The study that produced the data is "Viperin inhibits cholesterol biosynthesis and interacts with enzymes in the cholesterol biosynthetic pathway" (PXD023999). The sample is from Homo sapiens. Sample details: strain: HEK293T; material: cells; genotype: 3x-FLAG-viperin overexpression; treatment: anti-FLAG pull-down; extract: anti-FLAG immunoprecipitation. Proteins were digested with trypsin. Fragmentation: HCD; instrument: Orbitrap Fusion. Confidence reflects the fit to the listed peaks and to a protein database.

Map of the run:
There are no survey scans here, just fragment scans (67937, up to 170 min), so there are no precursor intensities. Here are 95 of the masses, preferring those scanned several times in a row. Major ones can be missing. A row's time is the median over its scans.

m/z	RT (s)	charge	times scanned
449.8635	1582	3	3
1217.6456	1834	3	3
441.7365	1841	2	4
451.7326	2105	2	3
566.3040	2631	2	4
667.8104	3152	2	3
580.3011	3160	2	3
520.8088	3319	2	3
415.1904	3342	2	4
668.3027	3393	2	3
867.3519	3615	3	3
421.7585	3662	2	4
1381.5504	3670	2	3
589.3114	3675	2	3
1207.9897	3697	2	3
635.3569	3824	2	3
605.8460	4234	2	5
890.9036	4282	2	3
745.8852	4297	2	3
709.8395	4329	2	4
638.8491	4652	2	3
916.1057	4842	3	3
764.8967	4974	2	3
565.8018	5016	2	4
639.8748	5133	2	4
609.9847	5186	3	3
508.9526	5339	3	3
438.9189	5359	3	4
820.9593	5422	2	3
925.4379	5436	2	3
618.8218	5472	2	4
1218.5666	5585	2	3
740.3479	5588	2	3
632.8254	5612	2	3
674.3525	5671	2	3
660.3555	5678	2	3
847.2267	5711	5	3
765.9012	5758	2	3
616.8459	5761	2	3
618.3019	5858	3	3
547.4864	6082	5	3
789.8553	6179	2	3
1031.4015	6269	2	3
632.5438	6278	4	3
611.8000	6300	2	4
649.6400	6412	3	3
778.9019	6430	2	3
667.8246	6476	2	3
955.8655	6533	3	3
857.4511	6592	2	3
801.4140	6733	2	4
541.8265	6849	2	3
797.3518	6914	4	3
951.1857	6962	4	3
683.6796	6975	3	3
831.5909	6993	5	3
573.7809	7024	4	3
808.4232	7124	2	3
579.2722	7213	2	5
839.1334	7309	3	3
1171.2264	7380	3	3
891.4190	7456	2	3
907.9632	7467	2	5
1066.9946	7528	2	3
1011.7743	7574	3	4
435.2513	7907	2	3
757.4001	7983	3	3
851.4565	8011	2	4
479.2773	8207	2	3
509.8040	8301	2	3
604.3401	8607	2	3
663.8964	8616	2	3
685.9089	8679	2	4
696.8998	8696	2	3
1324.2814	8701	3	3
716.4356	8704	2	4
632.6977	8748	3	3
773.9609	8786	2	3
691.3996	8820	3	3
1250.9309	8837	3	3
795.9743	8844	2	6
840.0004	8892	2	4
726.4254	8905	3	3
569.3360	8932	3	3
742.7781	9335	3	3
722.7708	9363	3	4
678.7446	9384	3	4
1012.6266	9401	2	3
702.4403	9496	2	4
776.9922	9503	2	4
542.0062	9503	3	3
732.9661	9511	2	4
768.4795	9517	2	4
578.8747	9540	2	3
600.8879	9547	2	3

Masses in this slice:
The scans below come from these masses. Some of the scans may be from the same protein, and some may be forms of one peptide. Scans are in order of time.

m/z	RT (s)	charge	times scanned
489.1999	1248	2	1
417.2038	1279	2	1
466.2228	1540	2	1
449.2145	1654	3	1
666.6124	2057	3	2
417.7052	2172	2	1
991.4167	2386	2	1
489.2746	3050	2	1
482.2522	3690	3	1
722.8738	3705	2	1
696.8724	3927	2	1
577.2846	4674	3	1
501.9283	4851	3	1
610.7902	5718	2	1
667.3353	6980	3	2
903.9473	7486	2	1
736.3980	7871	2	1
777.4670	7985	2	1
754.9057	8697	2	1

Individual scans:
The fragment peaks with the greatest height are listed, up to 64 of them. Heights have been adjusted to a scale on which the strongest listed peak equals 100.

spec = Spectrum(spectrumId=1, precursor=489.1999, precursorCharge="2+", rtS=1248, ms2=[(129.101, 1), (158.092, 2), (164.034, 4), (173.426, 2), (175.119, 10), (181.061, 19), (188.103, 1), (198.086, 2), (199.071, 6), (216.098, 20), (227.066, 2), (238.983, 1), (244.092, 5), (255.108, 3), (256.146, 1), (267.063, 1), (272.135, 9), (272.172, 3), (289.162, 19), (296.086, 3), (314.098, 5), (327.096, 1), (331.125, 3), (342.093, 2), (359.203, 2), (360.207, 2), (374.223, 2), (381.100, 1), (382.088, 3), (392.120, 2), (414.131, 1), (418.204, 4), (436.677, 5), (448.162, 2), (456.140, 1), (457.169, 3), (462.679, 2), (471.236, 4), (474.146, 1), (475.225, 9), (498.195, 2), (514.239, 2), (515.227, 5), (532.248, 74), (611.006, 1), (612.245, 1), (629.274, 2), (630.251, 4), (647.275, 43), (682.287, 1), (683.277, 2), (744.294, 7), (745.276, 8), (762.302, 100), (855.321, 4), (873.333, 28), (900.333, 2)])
Sequence: SQDDGGENR (99%)
Peak identities:
- 158.092: y1-17
- 175.119: y1
- 188.103: a2
- 198.086: b2-18
- 199.071: b2-17
- 216.098: b2
- 244.092: int QD
- 272.135: y2-17
- 289.162: y2
- 314.098: b3-17
- 331.125: b3
- 418.204: y3
- 436.677: y8-18^2
- 475.225: y4
- 514.239: y5-18
- 532.248: y5
- 630.251: y6-17
- 647.275: y6
- 744.294: y7-18
- 745.276: y7-17
- 762.302: y7
- 873.333: y8-17

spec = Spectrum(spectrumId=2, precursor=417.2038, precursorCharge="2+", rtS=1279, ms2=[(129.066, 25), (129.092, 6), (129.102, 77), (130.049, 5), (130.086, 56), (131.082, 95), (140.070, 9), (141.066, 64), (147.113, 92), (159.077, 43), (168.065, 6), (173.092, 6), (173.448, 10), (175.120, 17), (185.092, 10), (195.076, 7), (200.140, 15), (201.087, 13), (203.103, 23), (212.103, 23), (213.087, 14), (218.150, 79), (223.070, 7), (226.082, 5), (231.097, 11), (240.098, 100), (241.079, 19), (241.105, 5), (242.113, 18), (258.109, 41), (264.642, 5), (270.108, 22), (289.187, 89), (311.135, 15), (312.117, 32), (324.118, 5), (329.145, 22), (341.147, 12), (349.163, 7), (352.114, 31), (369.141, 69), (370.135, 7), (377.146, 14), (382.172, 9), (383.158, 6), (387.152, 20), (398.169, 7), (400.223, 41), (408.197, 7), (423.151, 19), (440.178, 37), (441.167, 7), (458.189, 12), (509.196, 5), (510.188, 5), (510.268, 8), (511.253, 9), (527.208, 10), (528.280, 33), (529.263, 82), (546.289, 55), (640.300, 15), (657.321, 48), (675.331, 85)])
Sequence: GTEQEAAK (98%)
Peak identities:
- 129.102: y1-18
- 130.086: y1-17
- 131.082: a2
- 141.066: b2-18
- 147.113: y1
- 159.077: b2
- 173.092: int EA-28
- 200.140: y2-18
- 201.087: int EA
- 203.103: int TE-28
- 213.087: int TE-18
- 218.150: y2
- 231.097: int TE
- 240.098: int EQ-18
- 258.109: int EQ
- 264.642: y5-18^2
- 270.108: b3-18
- 289.187: y3
- 311.135: int QEA-18
- 329.145: int QEA
- 369.141: int EQE-18
- 387.152: int EQE
- 398.169: b4-18
- 400.223: y4-18
- 408.197: precursor-18^2
- 458.189: int EQEA
- 527.208: b5-18
- 528.280: y5-18
- 529.263: y5-17
- 546.289: y5
- 657.321: y6-18
- 675.331: y6

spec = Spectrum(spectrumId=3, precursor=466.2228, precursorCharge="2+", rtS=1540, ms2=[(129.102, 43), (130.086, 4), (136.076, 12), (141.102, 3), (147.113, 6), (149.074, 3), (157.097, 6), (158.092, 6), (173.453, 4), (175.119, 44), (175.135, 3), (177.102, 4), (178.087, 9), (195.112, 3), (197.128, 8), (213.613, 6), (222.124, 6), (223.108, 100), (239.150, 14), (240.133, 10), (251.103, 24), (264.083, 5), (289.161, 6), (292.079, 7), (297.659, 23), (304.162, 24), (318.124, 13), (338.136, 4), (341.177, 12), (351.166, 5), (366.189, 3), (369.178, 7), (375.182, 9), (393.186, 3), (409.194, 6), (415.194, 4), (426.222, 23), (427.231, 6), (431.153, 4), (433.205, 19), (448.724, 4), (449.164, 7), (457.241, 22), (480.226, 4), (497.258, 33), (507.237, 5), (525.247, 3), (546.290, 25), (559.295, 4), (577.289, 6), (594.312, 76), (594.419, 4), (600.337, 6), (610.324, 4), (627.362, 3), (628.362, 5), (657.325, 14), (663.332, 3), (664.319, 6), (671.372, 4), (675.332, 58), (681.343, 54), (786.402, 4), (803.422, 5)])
Sequence: SYSPAHNR (99%)
Peak identities:
- 136.076: imm. Y
- 158.092: y1-17
- 175.119: y1
- 223.108: a2
- 251.103: b2
- 289.161: y2
- 297.659: y5^2
- 338.136: b3
- 341.177: y6^2
- 393.186: int SPAH
- 409.194: y3-17
- 426.222: y3
- 497.258: y4
- 577.289: y5-17
- 594.312: y5
- 663.332: y6-18
- 664.319: y6-17
- 681.343: y6

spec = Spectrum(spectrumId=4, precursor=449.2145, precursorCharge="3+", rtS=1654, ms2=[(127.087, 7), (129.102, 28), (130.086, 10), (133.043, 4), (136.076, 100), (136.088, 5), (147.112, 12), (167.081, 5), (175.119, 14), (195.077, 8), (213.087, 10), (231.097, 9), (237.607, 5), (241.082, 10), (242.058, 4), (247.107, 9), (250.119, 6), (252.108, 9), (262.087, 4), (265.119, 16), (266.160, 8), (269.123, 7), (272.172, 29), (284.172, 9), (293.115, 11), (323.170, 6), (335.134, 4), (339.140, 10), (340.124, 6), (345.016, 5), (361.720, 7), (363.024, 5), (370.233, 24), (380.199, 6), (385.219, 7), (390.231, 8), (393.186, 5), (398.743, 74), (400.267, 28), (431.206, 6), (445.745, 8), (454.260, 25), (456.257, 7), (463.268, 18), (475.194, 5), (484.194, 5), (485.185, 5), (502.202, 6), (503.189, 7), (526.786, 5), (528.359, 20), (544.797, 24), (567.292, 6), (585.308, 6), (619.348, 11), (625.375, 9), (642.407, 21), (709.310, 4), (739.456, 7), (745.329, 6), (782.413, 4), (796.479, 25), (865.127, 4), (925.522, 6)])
Sequence: no reliable match

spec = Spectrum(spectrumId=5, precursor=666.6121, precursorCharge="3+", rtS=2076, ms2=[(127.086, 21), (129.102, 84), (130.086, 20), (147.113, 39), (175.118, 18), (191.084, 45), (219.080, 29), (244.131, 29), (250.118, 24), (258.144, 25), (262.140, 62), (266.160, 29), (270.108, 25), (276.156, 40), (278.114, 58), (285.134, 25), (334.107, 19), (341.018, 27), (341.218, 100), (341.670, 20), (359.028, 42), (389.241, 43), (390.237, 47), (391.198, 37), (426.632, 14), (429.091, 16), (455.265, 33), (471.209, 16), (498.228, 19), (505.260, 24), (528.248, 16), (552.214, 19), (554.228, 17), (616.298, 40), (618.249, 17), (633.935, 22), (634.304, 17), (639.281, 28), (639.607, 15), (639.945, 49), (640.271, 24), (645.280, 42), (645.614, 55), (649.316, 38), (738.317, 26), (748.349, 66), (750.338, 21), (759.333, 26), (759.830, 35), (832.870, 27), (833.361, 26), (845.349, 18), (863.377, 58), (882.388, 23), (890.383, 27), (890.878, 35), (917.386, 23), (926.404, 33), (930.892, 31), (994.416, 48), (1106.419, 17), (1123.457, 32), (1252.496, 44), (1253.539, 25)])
Sequence: M[+15.9949]ADFHKEEMDDQDKDK (99%)
Peak identities:
- 129.102: y1-18
- 130.086: y1-17
- 147.113: y1
- 191.084: a2
- 219.080: b2
- 244.131: y2-18
- 262.140: y2
- 270.108: b3-64
- 334.107: b3
- 390.237: y3
- 505.260: y4
- 616.298: y5-17
- 618.249: y10-17^2
- 645.280: precursor-64^3
- 645.614: precursor-64^3 13C
- 748.349: y6
- 750.338: y12-18^2
- 759.333: y12^2
- 759.830: y12^2 13C
- 832.870: y13^2
- 863.377: y7
- 890.383: y14^2
- 890.878: y14^2 13C
- 917.386: y15-17^2
- 994.416: y8
- 1106.419: y9-17
- 1123.457: y9
- 1252.496: y10

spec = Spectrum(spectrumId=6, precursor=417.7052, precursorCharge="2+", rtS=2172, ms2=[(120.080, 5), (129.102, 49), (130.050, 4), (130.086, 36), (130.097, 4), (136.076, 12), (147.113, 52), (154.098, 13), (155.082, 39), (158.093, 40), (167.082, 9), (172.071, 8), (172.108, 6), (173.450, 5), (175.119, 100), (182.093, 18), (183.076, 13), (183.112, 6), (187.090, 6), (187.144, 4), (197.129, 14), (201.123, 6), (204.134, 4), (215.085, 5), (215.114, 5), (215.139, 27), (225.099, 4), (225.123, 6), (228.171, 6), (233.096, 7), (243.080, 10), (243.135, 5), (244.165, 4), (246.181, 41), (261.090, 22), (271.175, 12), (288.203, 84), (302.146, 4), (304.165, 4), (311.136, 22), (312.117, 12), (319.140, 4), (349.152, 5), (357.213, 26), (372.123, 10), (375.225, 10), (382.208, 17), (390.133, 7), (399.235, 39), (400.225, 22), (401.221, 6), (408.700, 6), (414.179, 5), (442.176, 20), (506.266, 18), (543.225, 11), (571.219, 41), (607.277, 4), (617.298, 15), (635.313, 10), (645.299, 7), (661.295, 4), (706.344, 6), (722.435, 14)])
Sequence: QAEMEVK (99%)
Peak identities:
- 129.102: y1-18
- 130.086: y1-17
- 147.113: y1
- 172.108: a2
- 182.093: b2-18
- 183.076: b2-17
- 228.171: y2-18
- 246.181: y2
- 311.136: b3-18
- 312.117: b3-17
- 357.213: y3-18
- 372.123: int EME-18
- 375.225: y3
- 390.133: int EME
- 408.700: precursor-18^2
- 442.176: b4-18
- 506.266: y4
- 571.219: b5-18
- 617.298: y5-18
- 635.313: y5
- 706.344: y6

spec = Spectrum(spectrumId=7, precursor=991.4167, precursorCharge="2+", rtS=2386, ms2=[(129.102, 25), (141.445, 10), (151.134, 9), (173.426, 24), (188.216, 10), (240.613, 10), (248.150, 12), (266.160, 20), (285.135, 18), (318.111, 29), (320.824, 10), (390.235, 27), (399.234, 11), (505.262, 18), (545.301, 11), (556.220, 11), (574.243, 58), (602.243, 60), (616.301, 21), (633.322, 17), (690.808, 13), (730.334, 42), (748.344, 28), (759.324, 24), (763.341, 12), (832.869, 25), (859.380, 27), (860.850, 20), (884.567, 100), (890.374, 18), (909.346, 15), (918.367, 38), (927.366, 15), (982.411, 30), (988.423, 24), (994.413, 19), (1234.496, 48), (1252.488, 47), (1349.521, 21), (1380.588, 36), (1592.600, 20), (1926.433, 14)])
Against scan 5, the neutral mass is about 16.00 Da lighter. The peaks in common include scan 5's y3, y4, y6, y8, y10, y12^2, y13^2 and y14^2. Shifted by that mass: scan 5's b3 to 318.111.
Sequence: MADFHKEEMDDQDKDK (99%)
Peak identities:
- 129.102: y1-18
- 266.160: int HK
- 285.135: int FH
- 318.111: b3
- 390.235: y3
- 505.262: y4
- 574.243: a5
- 602.243: b5
- 616.301: y5-17
- 633.322: y5
- 690.808: y11^2
- 730.334: b6
- 748.344: y6
- 759.324: y12^2
- 832.869: y13^2
- 859.380: b7
- 860.850: b14^2
- 890.374: y14^2
- 909.346: b15-18^2
- 918.367: b15^2
- 982.411: precursor-18^2
- 988.423: b8
- 994.413: y8
- 1234.496: b10
- 1252.488: y10
- 1349.521: b11
- 1380.588: y11
- 1592.600: b13

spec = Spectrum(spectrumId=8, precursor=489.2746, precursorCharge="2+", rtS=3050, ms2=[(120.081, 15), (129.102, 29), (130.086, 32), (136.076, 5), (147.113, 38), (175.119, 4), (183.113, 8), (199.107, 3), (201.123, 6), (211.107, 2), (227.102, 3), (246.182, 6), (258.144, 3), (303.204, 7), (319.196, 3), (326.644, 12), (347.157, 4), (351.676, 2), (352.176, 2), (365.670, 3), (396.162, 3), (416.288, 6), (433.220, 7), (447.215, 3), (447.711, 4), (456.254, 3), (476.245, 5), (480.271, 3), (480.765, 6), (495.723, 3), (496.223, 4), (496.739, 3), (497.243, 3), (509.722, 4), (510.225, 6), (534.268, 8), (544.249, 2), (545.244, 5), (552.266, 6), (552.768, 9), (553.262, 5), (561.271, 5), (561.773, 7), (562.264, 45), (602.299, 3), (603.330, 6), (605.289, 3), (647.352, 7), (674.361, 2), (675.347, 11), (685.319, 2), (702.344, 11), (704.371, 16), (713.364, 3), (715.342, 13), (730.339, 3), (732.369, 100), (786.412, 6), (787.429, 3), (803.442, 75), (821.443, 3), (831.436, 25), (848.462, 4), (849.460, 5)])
Sequence: RFEELGVK (99%)
Peak identities:
- 120.081: imm. F
- 129.102: y1-18
- 130.086: y1-17
- 147.113: y1
- 246.182: y2
- 303.204: y3
- 416.288: y4
- 433.220: b3
- 480.271: precursor-18^2
- 480.765: precursor-17^2
- 534.268: a4
- 544.249: b4-18
- 562.264: b4
- 647.352: a5
- 675.347: b5
- 704.371: a6
- 715.342: b6-17
- 732.369: b6
- 803.442: a7
- 821.443: y7
- 831.436: b7

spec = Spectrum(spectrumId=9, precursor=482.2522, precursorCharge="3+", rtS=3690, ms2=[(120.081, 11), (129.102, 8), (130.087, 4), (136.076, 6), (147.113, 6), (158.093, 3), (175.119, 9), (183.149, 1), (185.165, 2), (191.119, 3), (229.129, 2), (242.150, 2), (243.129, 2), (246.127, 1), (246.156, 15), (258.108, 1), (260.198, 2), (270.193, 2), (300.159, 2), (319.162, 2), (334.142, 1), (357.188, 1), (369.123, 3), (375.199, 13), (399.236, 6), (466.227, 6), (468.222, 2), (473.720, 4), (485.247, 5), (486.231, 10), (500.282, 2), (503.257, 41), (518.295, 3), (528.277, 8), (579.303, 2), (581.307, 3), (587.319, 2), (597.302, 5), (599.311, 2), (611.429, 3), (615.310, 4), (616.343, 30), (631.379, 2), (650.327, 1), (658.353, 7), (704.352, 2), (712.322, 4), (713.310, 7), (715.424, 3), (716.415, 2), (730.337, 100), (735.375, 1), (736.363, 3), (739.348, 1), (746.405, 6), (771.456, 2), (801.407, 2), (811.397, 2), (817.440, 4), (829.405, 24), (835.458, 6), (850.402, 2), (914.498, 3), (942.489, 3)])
Sequence: RLEESDVLQEAR (99%)
Peak identities:
- 158.093: y1-17
- 175.119: y1
- 191.119: b3-18^2
- 229.129: y2-17
- 242.150: int LQ
- 243.129: y4-18^2
- 246.156: y2
- 258.108: int QE
- 270.193: b2
- 300.159: y5-17^2
- 357.188: y3-18
- 375.199: y3
- 399.236: b3
- 485.247: y4-18
- 486.231: y4-17
- 500.282: a4
- 503.257: y4
- 528.277: b4
- 587.319: a5
- 597.302: b5-18
- 599.311: y5-17
- 615.310: b5
- 616.343: y5
- 712.322: b6-18
- 713.310: b6-17
- 730.337: b6
- 801.407: a7
- 811.397: b7-18
- 829.405: b7
- 914.498: a8
- 942.489: b8

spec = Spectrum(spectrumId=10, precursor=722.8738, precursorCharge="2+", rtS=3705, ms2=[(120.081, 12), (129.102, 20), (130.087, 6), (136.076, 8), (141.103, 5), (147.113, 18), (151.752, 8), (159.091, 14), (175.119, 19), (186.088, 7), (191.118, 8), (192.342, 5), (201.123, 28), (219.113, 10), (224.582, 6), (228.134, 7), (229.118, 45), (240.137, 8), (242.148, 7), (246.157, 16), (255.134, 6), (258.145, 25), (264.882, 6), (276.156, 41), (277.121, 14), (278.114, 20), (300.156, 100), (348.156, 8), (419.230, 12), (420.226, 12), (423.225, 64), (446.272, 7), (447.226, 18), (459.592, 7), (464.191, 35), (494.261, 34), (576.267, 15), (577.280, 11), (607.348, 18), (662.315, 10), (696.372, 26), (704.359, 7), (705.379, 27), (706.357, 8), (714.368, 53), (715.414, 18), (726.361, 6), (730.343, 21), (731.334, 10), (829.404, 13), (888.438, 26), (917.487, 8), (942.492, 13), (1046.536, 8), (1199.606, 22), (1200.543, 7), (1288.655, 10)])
The same neutral mass as scan 9, in a different charge state and at about the same time. Recurring here: scan 9's b6, b7, b8, y1 and y2.
Sequence: RLEESDVLQEAR (99%)
Peak identities:
- 175.119: y1
- 246.157: y2
- 714.368: precursor-17^2
- 715.414: y6
- 730.343: b6
- 829.404: b7
- 917.487: y8
- 942.492: b8
- 1046.536: y9
- 1199.606: b10
- 1288.655: y11

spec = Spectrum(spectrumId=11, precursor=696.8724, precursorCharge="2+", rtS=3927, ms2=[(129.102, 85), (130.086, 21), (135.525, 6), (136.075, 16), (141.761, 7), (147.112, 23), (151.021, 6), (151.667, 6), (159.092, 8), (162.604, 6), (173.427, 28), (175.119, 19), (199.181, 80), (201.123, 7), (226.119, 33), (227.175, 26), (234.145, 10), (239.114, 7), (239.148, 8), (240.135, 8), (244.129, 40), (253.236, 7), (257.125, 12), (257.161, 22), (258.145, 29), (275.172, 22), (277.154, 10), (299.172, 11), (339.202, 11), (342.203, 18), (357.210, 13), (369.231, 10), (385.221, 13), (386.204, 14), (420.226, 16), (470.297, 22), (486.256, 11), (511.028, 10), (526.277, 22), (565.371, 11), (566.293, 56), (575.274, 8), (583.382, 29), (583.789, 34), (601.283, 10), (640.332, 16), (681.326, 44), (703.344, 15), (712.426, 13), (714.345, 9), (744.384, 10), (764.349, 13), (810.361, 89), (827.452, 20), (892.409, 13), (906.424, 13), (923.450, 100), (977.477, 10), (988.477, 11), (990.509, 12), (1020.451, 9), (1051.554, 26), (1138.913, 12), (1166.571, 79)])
Sequence: ILDKLEDYQQK (99%)
Peak identities:
- 129.102: y1-18
- 130.086: y1-17
- 136.075: imm. Y
- 147.112: y1
- 199.181: a2
- 227.175: b2
- 244.129: int DK
- 257.125: int QQ
- 257.161: y2-18
- 258.145: y2-17
- 275.172: y2
- 342.203: b3
- 385.221: y3-18
- 386.204: y3-17
- 470.297: b4
- 486.256: int DKLE
- 526.277: y8^2
- 565.371: b5-18
- 566.293: y4
- 575.274: y9-17^2
- 583.382: b5
- 583.789: y9^2
- 640.332: y10^2
- 681.326: y5
- 712.426: b6
- 810.361: y6
- 827.452: b7
- 906.424: y7-17
- 923.450: y7
- 990.509: b8
- 1051.554: y8
- 1166.571: y9

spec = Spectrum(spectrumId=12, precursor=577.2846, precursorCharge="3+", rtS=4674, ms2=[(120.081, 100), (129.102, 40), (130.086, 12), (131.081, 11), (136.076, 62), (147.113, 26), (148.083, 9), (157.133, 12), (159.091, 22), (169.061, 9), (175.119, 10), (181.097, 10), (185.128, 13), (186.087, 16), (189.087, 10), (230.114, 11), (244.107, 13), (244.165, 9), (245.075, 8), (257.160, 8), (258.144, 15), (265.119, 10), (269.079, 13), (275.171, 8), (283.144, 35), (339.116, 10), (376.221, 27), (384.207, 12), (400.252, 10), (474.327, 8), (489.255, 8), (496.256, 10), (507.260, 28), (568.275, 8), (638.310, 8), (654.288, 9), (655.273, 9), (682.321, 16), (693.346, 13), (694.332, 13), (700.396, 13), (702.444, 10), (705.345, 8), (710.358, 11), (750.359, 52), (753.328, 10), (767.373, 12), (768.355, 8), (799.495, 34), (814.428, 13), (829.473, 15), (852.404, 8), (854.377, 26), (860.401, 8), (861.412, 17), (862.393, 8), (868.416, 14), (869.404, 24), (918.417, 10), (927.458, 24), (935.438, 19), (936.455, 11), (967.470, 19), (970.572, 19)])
Sequence: FYKENLGQGWMTQK (99%)
Peak identities:
- 120.081: imm. F
- 129.102: y1-18
- 130.086: y1-17
- 136.076: imm. Y
- 147.113: y1
- 159.091: imm. W
- 186.087: int GQ
- 230.114: int TQ
- 244.107: int GW
- 257.160: y2-18
- 258.144: y2-17
- 275.171: y2
- 283.144: a2
- 376.221: y3
- 489.255: y4-18
- 507.260: y4
- 568.275: b4
- 682.321: b5
- 693.346: y5
- 710.358: y12^2
- 750.359: y6
- 860.401: y7-18
- 918.417: y8-17
- 935.438: y8

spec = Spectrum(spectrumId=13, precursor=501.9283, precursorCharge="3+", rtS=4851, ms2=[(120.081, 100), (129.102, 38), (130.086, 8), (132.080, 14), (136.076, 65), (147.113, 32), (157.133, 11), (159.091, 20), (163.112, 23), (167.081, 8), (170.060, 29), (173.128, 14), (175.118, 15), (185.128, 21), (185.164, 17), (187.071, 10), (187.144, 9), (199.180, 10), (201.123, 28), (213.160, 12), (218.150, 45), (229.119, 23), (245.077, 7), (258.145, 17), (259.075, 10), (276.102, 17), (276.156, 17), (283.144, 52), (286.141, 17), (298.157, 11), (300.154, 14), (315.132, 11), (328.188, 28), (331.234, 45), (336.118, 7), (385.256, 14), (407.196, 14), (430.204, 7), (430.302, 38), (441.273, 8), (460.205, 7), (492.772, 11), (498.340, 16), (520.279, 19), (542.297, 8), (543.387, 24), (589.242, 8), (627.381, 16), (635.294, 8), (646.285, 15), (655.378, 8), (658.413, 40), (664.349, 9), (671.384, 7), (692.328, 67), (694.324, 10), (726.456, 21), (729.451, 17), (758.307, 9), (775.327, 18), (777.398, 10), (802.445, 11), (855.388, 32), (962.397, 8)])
Sequence: WKDTDEADLVLAK (99%)
Peak identities:
- 129.102: y1-18
- 130.086: y1-17
- 147.113: y1
- 159.091: imm. W
- 201.123: y2-17
- 218.150: y2
- 298.157: b2-17
- 300.154: int ADL
- 315.132: b5-17^2
- 328.188: int DLV
- 331.234: y3
- 430.204: b3
- 430.302: y4
- 441.273: int DLVL
- 460.205: int KDTD
- 543.387: y5
- 646.285: b5
- 658.413: y6
- 729.451: y7
- 775.327: b6

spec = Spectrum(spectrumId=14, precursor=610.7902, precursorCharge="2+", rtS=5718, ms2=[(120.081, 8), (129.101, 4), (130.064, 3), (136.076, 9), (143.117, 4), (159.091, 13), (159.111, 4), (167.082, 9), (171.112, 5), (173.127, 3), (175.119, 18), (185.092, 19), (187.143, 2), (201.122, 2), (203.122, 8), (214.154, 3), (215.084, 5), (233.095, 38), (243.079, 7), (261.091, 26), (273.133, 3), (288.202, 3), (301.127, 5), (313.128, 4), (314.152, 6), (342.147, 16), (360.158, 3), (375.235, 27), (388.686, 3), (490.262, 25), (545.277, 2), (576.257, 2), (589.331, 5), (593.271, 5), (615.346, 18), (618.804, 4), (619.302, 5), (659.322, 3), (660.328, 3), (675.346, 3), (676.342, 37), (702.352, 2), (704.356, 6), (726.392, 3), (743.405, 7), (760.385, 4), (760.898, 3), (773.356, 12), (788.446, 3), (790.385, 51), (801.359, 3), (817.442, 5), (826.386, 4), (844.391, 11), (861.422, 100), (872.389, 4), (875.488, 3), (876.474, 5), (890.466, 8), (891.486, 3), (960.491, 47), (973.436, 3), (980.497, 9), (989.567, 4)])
Sequence: EMVANWDSLR (99%)
Peak identities:
- 143.117: int VA-28
- 159.091: imm. W
- 171.112: int VA
- 173.127: int SL-28
- 175.119: y1
- 201.122: int SL
- 233.095: a2
- 243.079: b2-18
- 261.091: b2
- 273.133: int NW-28
- 288.202: y2
- 301.127: int NW
- 342.147: b3-18
- 360.158: b3
- 375.235: y3
- 490.262: y4
- 659.322: y5-17
- 676.342: y5
- 773.356: y6-17
- 790.385: y6
- 844.391: y7-17
- 861.422: y7
- 960.491: y8

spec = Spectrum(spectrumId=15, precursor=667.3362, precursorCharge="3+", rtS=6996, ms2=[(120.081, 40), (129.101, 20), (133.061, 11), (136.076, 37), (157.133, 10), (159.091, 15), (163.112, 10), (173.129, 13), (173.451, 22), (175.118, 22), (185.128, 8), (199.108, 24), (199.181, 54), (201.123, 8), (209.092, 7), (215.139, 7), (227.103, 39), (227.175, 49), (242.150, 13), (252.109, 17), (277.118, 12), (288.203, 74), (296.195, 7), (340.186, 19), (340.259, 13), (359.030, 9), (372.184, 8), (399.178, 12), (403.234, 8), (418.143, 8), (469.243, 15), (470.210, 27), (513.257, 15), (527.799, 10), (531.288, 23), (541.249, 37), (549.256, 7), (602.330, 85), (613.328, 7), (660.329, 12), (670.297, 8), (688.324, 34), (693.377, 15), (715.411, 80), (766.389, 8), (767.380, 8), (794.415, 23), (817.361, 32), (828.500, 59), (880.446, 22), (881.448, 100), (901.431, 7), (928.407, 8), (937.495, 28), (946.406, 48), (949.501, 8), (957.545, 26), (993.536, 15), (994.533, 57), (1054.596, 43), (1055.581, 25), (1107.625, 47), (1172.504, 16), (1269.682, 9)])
Sequence: GGHFAAFEEPELLAQDIR (99%)
Peak identities:
- 120.081: imm. F
- 157.133: int LA-28
- 175.118: y1
- 185.128: int LA
- 199.108: int EP-28
- 199.181: int LL-28
- 209.092: int EP-18
- 227.103: int EP
- 227.175: int LL
- 252.109: b3
- 277.118: int FE
- 288.203: y2
- 340.186: int PEL
- 399.178: b4
- 403.234: y3
- 470.210: b5
- 513.257: a6
- 527.799: y9^2
- 531.288: y4
- 541.249: b6
- 602.330: y5
- 660.329: a7
- 670.297: b7-18
- 688.324: b7
- 715.411: y6
- 817.361: b8
- 828.500: y7
- 928.407: b9-18
- 946.406: b9
- 957.545: y8
- 1054.596: y9
- 1172.504: b11

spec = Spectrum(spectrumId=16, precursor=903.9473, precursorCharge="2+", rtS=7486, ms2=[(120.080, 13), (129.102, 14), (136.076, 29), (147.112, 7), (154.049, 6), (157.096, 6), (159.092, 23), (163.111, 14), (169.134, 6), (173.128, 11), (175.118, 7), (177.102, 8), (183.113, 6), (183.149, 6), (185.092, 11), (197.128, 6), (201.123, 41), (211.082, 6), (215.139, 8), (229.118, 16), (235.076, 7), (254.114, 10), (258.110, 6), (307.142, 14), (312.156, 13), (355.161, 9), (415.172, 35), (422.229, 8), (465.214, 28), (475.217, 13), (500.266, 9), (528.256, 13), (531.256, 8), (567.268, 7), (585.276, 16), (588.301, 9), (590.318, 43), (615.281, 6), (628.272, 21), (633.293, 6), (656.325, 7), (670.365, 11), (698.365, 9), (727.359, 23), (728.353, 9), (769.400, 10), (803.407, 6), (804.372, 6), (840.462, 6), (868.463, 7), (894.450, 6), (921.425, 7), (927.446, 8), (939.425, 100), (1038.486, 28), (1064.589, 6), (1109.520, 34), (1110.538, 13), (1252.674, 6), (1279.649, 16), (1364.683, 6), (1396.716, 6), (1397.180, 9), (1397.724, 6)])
Sequence: GFGH[+15.9949]IGIAVPDVYSAC[+57.0215]K (70%); none of these (30%)
Peak identities:
- 120.080: imm. F
- 129.102: y1-18
- 136.076: imm. Y
- 147.112: y1
- 169.134: int VP-28
- 177.102: a2
- 197.128: int VP
- 211.082: int GH[+15.9949]
- 307.142: y2
- 312.156: int VPD
- 415.172: b4
- 465.214: y4
- 475.217: int PDVY
- 528.256: b5
- 567.268: b6-18
- 585.276: b6
- 590.318: b12^2
- 628.272: y5
- 670.365: a7
- 698.365: b7
- 769.400: b8
- 868.463: b9
- 921.425: y8-18
- 939.425: y8
- 1038.486: y9
- 1109.520: y10
- 1279.649: y12

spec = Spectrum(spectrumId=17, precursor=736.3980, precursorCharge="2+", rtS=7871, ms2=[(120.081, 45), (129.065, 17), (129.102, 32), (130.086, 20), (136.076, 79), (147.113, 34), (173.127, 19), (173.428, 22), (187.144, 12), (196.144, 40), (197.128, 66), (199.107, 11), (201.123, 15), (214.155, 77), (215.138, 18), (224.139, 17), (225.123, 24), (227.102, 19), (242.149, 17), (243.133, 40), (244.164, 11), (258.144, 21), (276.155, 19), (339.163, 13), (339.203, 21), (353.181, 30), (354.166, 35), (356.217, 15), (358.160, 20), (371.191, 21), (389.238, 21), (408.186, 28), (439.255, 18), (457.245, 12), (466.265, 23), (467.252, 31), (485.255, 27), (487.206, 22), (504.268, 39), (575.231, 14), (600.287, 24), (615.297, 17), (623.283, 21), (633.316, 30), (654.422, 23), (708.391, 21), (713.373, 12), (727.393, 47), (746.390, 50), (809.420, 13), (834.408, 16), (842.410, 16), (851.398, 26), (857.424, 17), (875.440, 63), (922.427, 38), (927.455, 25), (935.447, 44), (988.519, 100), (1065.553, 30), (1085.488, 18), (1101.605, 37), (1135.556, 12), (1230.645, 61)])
Sequence: QIEILELEDLEK (99%)
Peak identities:
- 129.102: y1-18
- 130.086: y1-17
- 147.113: y1
- 214.155: a2
- 215.138: int IE-28
- 224.139: b2-18
- 225.123: b2-17
- 242.149: b2
- 243.133: int IE
- 258.144: y2-18
- 276.155: y2
- 353.181: b3-18
- 354.166: b3-17
- 356.217: int IEI
- 358.160: int LED
- 371.191: b3
- 389.238: y3
- 466.265: b4-18
- 467.252: b4-17
- 487.206: int ELED
- 504.268: y4
- 615.297: y5-18
- 633.316: y5
- 708.391: b6-18
- 727.393: precursor-18^2
- 746.390: y6
- 857.424: y7-18
- 875.440: y7
- 988.519: y8
- 1065.553: b9-18
- 1101.605: y9
- 1230.645: y10

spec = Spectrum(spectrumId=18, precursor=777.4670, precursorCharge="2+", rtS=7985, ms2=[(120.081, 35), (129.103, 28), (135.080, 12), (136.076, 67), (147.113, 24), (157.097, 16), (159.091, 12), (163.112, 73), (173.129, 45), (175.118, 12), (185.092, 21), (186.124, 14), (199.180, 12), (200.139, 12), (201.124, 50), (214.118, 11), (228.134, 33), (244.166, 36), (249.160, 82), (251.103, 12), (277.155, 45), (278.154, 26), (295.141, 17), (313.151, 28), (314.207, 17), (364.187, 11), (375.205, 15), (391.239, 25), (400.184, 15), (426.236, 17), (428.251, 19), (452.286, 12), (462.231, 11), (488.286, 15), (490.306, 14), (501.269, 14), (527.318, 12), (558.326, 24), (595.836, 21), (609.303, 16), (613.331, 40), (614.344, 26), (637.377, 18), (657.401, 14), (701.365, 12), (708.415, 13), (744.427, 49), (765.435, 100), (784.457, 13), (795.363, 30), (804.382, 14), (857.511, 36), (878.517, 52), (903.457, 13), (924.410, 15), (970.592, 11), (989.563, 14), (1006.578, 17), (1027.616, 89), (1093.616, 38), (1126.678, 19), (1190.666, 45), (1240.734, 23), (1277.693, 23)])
Sequence: SLINVGLISVSNLPK (99%)
Peak identities:
- 129.103: y1-18
- 147.113: y1
- 173.129: a2
- 201.124: b2
- 244.166: y2
- 314.207: b3
- 428.251: b4
- 527.318: b5
- 558.326: y5
- 657.401: y6
- 744.427: y7
- 857.511: y8
- 970.592: y9
- 1027.616: y10
- 1126.678: y11
- 1240.734: y12

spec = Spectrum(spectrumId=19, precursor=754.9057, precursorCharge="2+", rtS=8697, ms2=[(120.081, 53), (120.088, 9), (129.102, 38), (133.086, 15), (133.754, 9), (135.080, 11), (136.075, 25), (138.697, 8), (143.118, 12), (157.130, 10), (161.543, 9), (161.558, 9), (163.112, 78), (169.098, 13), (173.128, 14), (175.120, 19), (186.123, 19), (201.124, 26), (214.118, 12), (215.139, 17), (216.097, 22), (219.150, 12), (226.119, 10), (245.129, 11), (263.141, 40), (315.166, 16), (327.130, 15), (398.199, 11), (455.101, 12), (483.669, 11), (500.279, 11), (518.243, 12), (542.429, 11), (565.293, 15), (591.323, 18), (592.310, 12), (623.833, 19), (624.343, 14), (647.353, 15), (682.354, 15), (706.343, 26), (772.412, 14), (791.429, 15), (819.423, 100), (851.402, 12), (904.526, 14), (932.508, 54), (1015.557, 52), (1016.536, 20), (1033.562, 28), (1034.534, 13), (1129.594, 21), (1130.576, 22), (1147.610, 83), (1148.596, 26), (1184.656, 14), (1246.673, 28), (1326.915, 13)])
Sequence: KFSLDDLLTNVML (99%)
Peak identities:
- 120.081: imm. F
- 173.128: int SL-28
- 186.123: int NV-28
- 201.124: int SL
- 214.118: int NV
- 215.139: int LT
- 216.097: int TN
- 263.141: y2
- 315.166: int TNV
- 565.293: b10-18^2
- 591.323: b5
- 623.833: b11^2
- 706.343: b6
- 791.429: a7
- 819.423: b7
- 932.508: b8
- 1015.557: b9-18
- 1016.536: b9-17
- 1033.562: b9
- 1129.594: b10-18
- 1130.576: b10-17
- 1147.610: b10
- 1246.673: b11

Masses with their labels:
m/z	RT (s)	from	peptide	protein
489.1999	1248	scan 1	SQDDGGENR	RBM10
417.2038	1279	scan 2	GTEQEAAK	THRAP3
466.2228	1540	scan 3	SYSPAHNR	THRAP3
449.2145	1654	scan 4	unlabelled	-
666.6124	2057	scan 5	M[+15.9949]ADFHKEEMDDQDKDK	THRAP3
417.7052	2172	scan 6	QAEMEVK	UBXN4
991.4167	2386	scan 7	MADFHKEEMDDQDKDK	THRAP3
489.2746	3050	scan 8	RFEELGVK	GLO1
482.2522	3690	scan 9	RLEESDVLQEAR	TIMM44
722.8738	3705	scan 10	RLEESDVLQEAR	TIMM44
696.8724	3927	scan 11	ILDKLEDYQQK	NUP160
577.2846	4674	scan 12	FYKENLGQGWMTQK	EPHX1
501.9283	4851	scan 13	WKDTDEADLVLAK	CBX5
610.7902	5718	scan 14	EMVANWDSLR	LARS1
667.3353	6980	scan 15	GGHFAAFEEPELLAQDIR	EPHX1
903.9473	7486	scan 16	GFGH[+15.9949]IGIAVPDVYSAC[+57.0215]K (uncertain)	GLO1, if the peptide is right
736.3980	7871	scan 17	QIEILELEDLEK	NUP160
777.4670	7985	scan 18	SLINVGLISVSNLPK	ANP32B
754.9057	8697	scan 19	KFSLDDLLTNVML	EPHX1

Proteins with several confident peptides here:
- Scans 2, 3, 5 and 7: 3 peptides of Thyroid hormone receptor-associated protein 3 (THRAP3, Q9Y2W1). These scans cover residues 53-60, 422-437 and 661-668 of its 955 residues.
- Scans 11 and 17: 2 peptides of Nuclear pore complex protein Nup160 (NUP160, Q12769). These scans cover residues 1174-1185 and 1412-1422 of its 1436 residues.
- Scans 12, 15 and 19: 3 peptides of Epoxide hydrolase 1 (EPHX1, P07099). These scans cover residues 348-360, 373-386 and 429-446 of its 455 residues.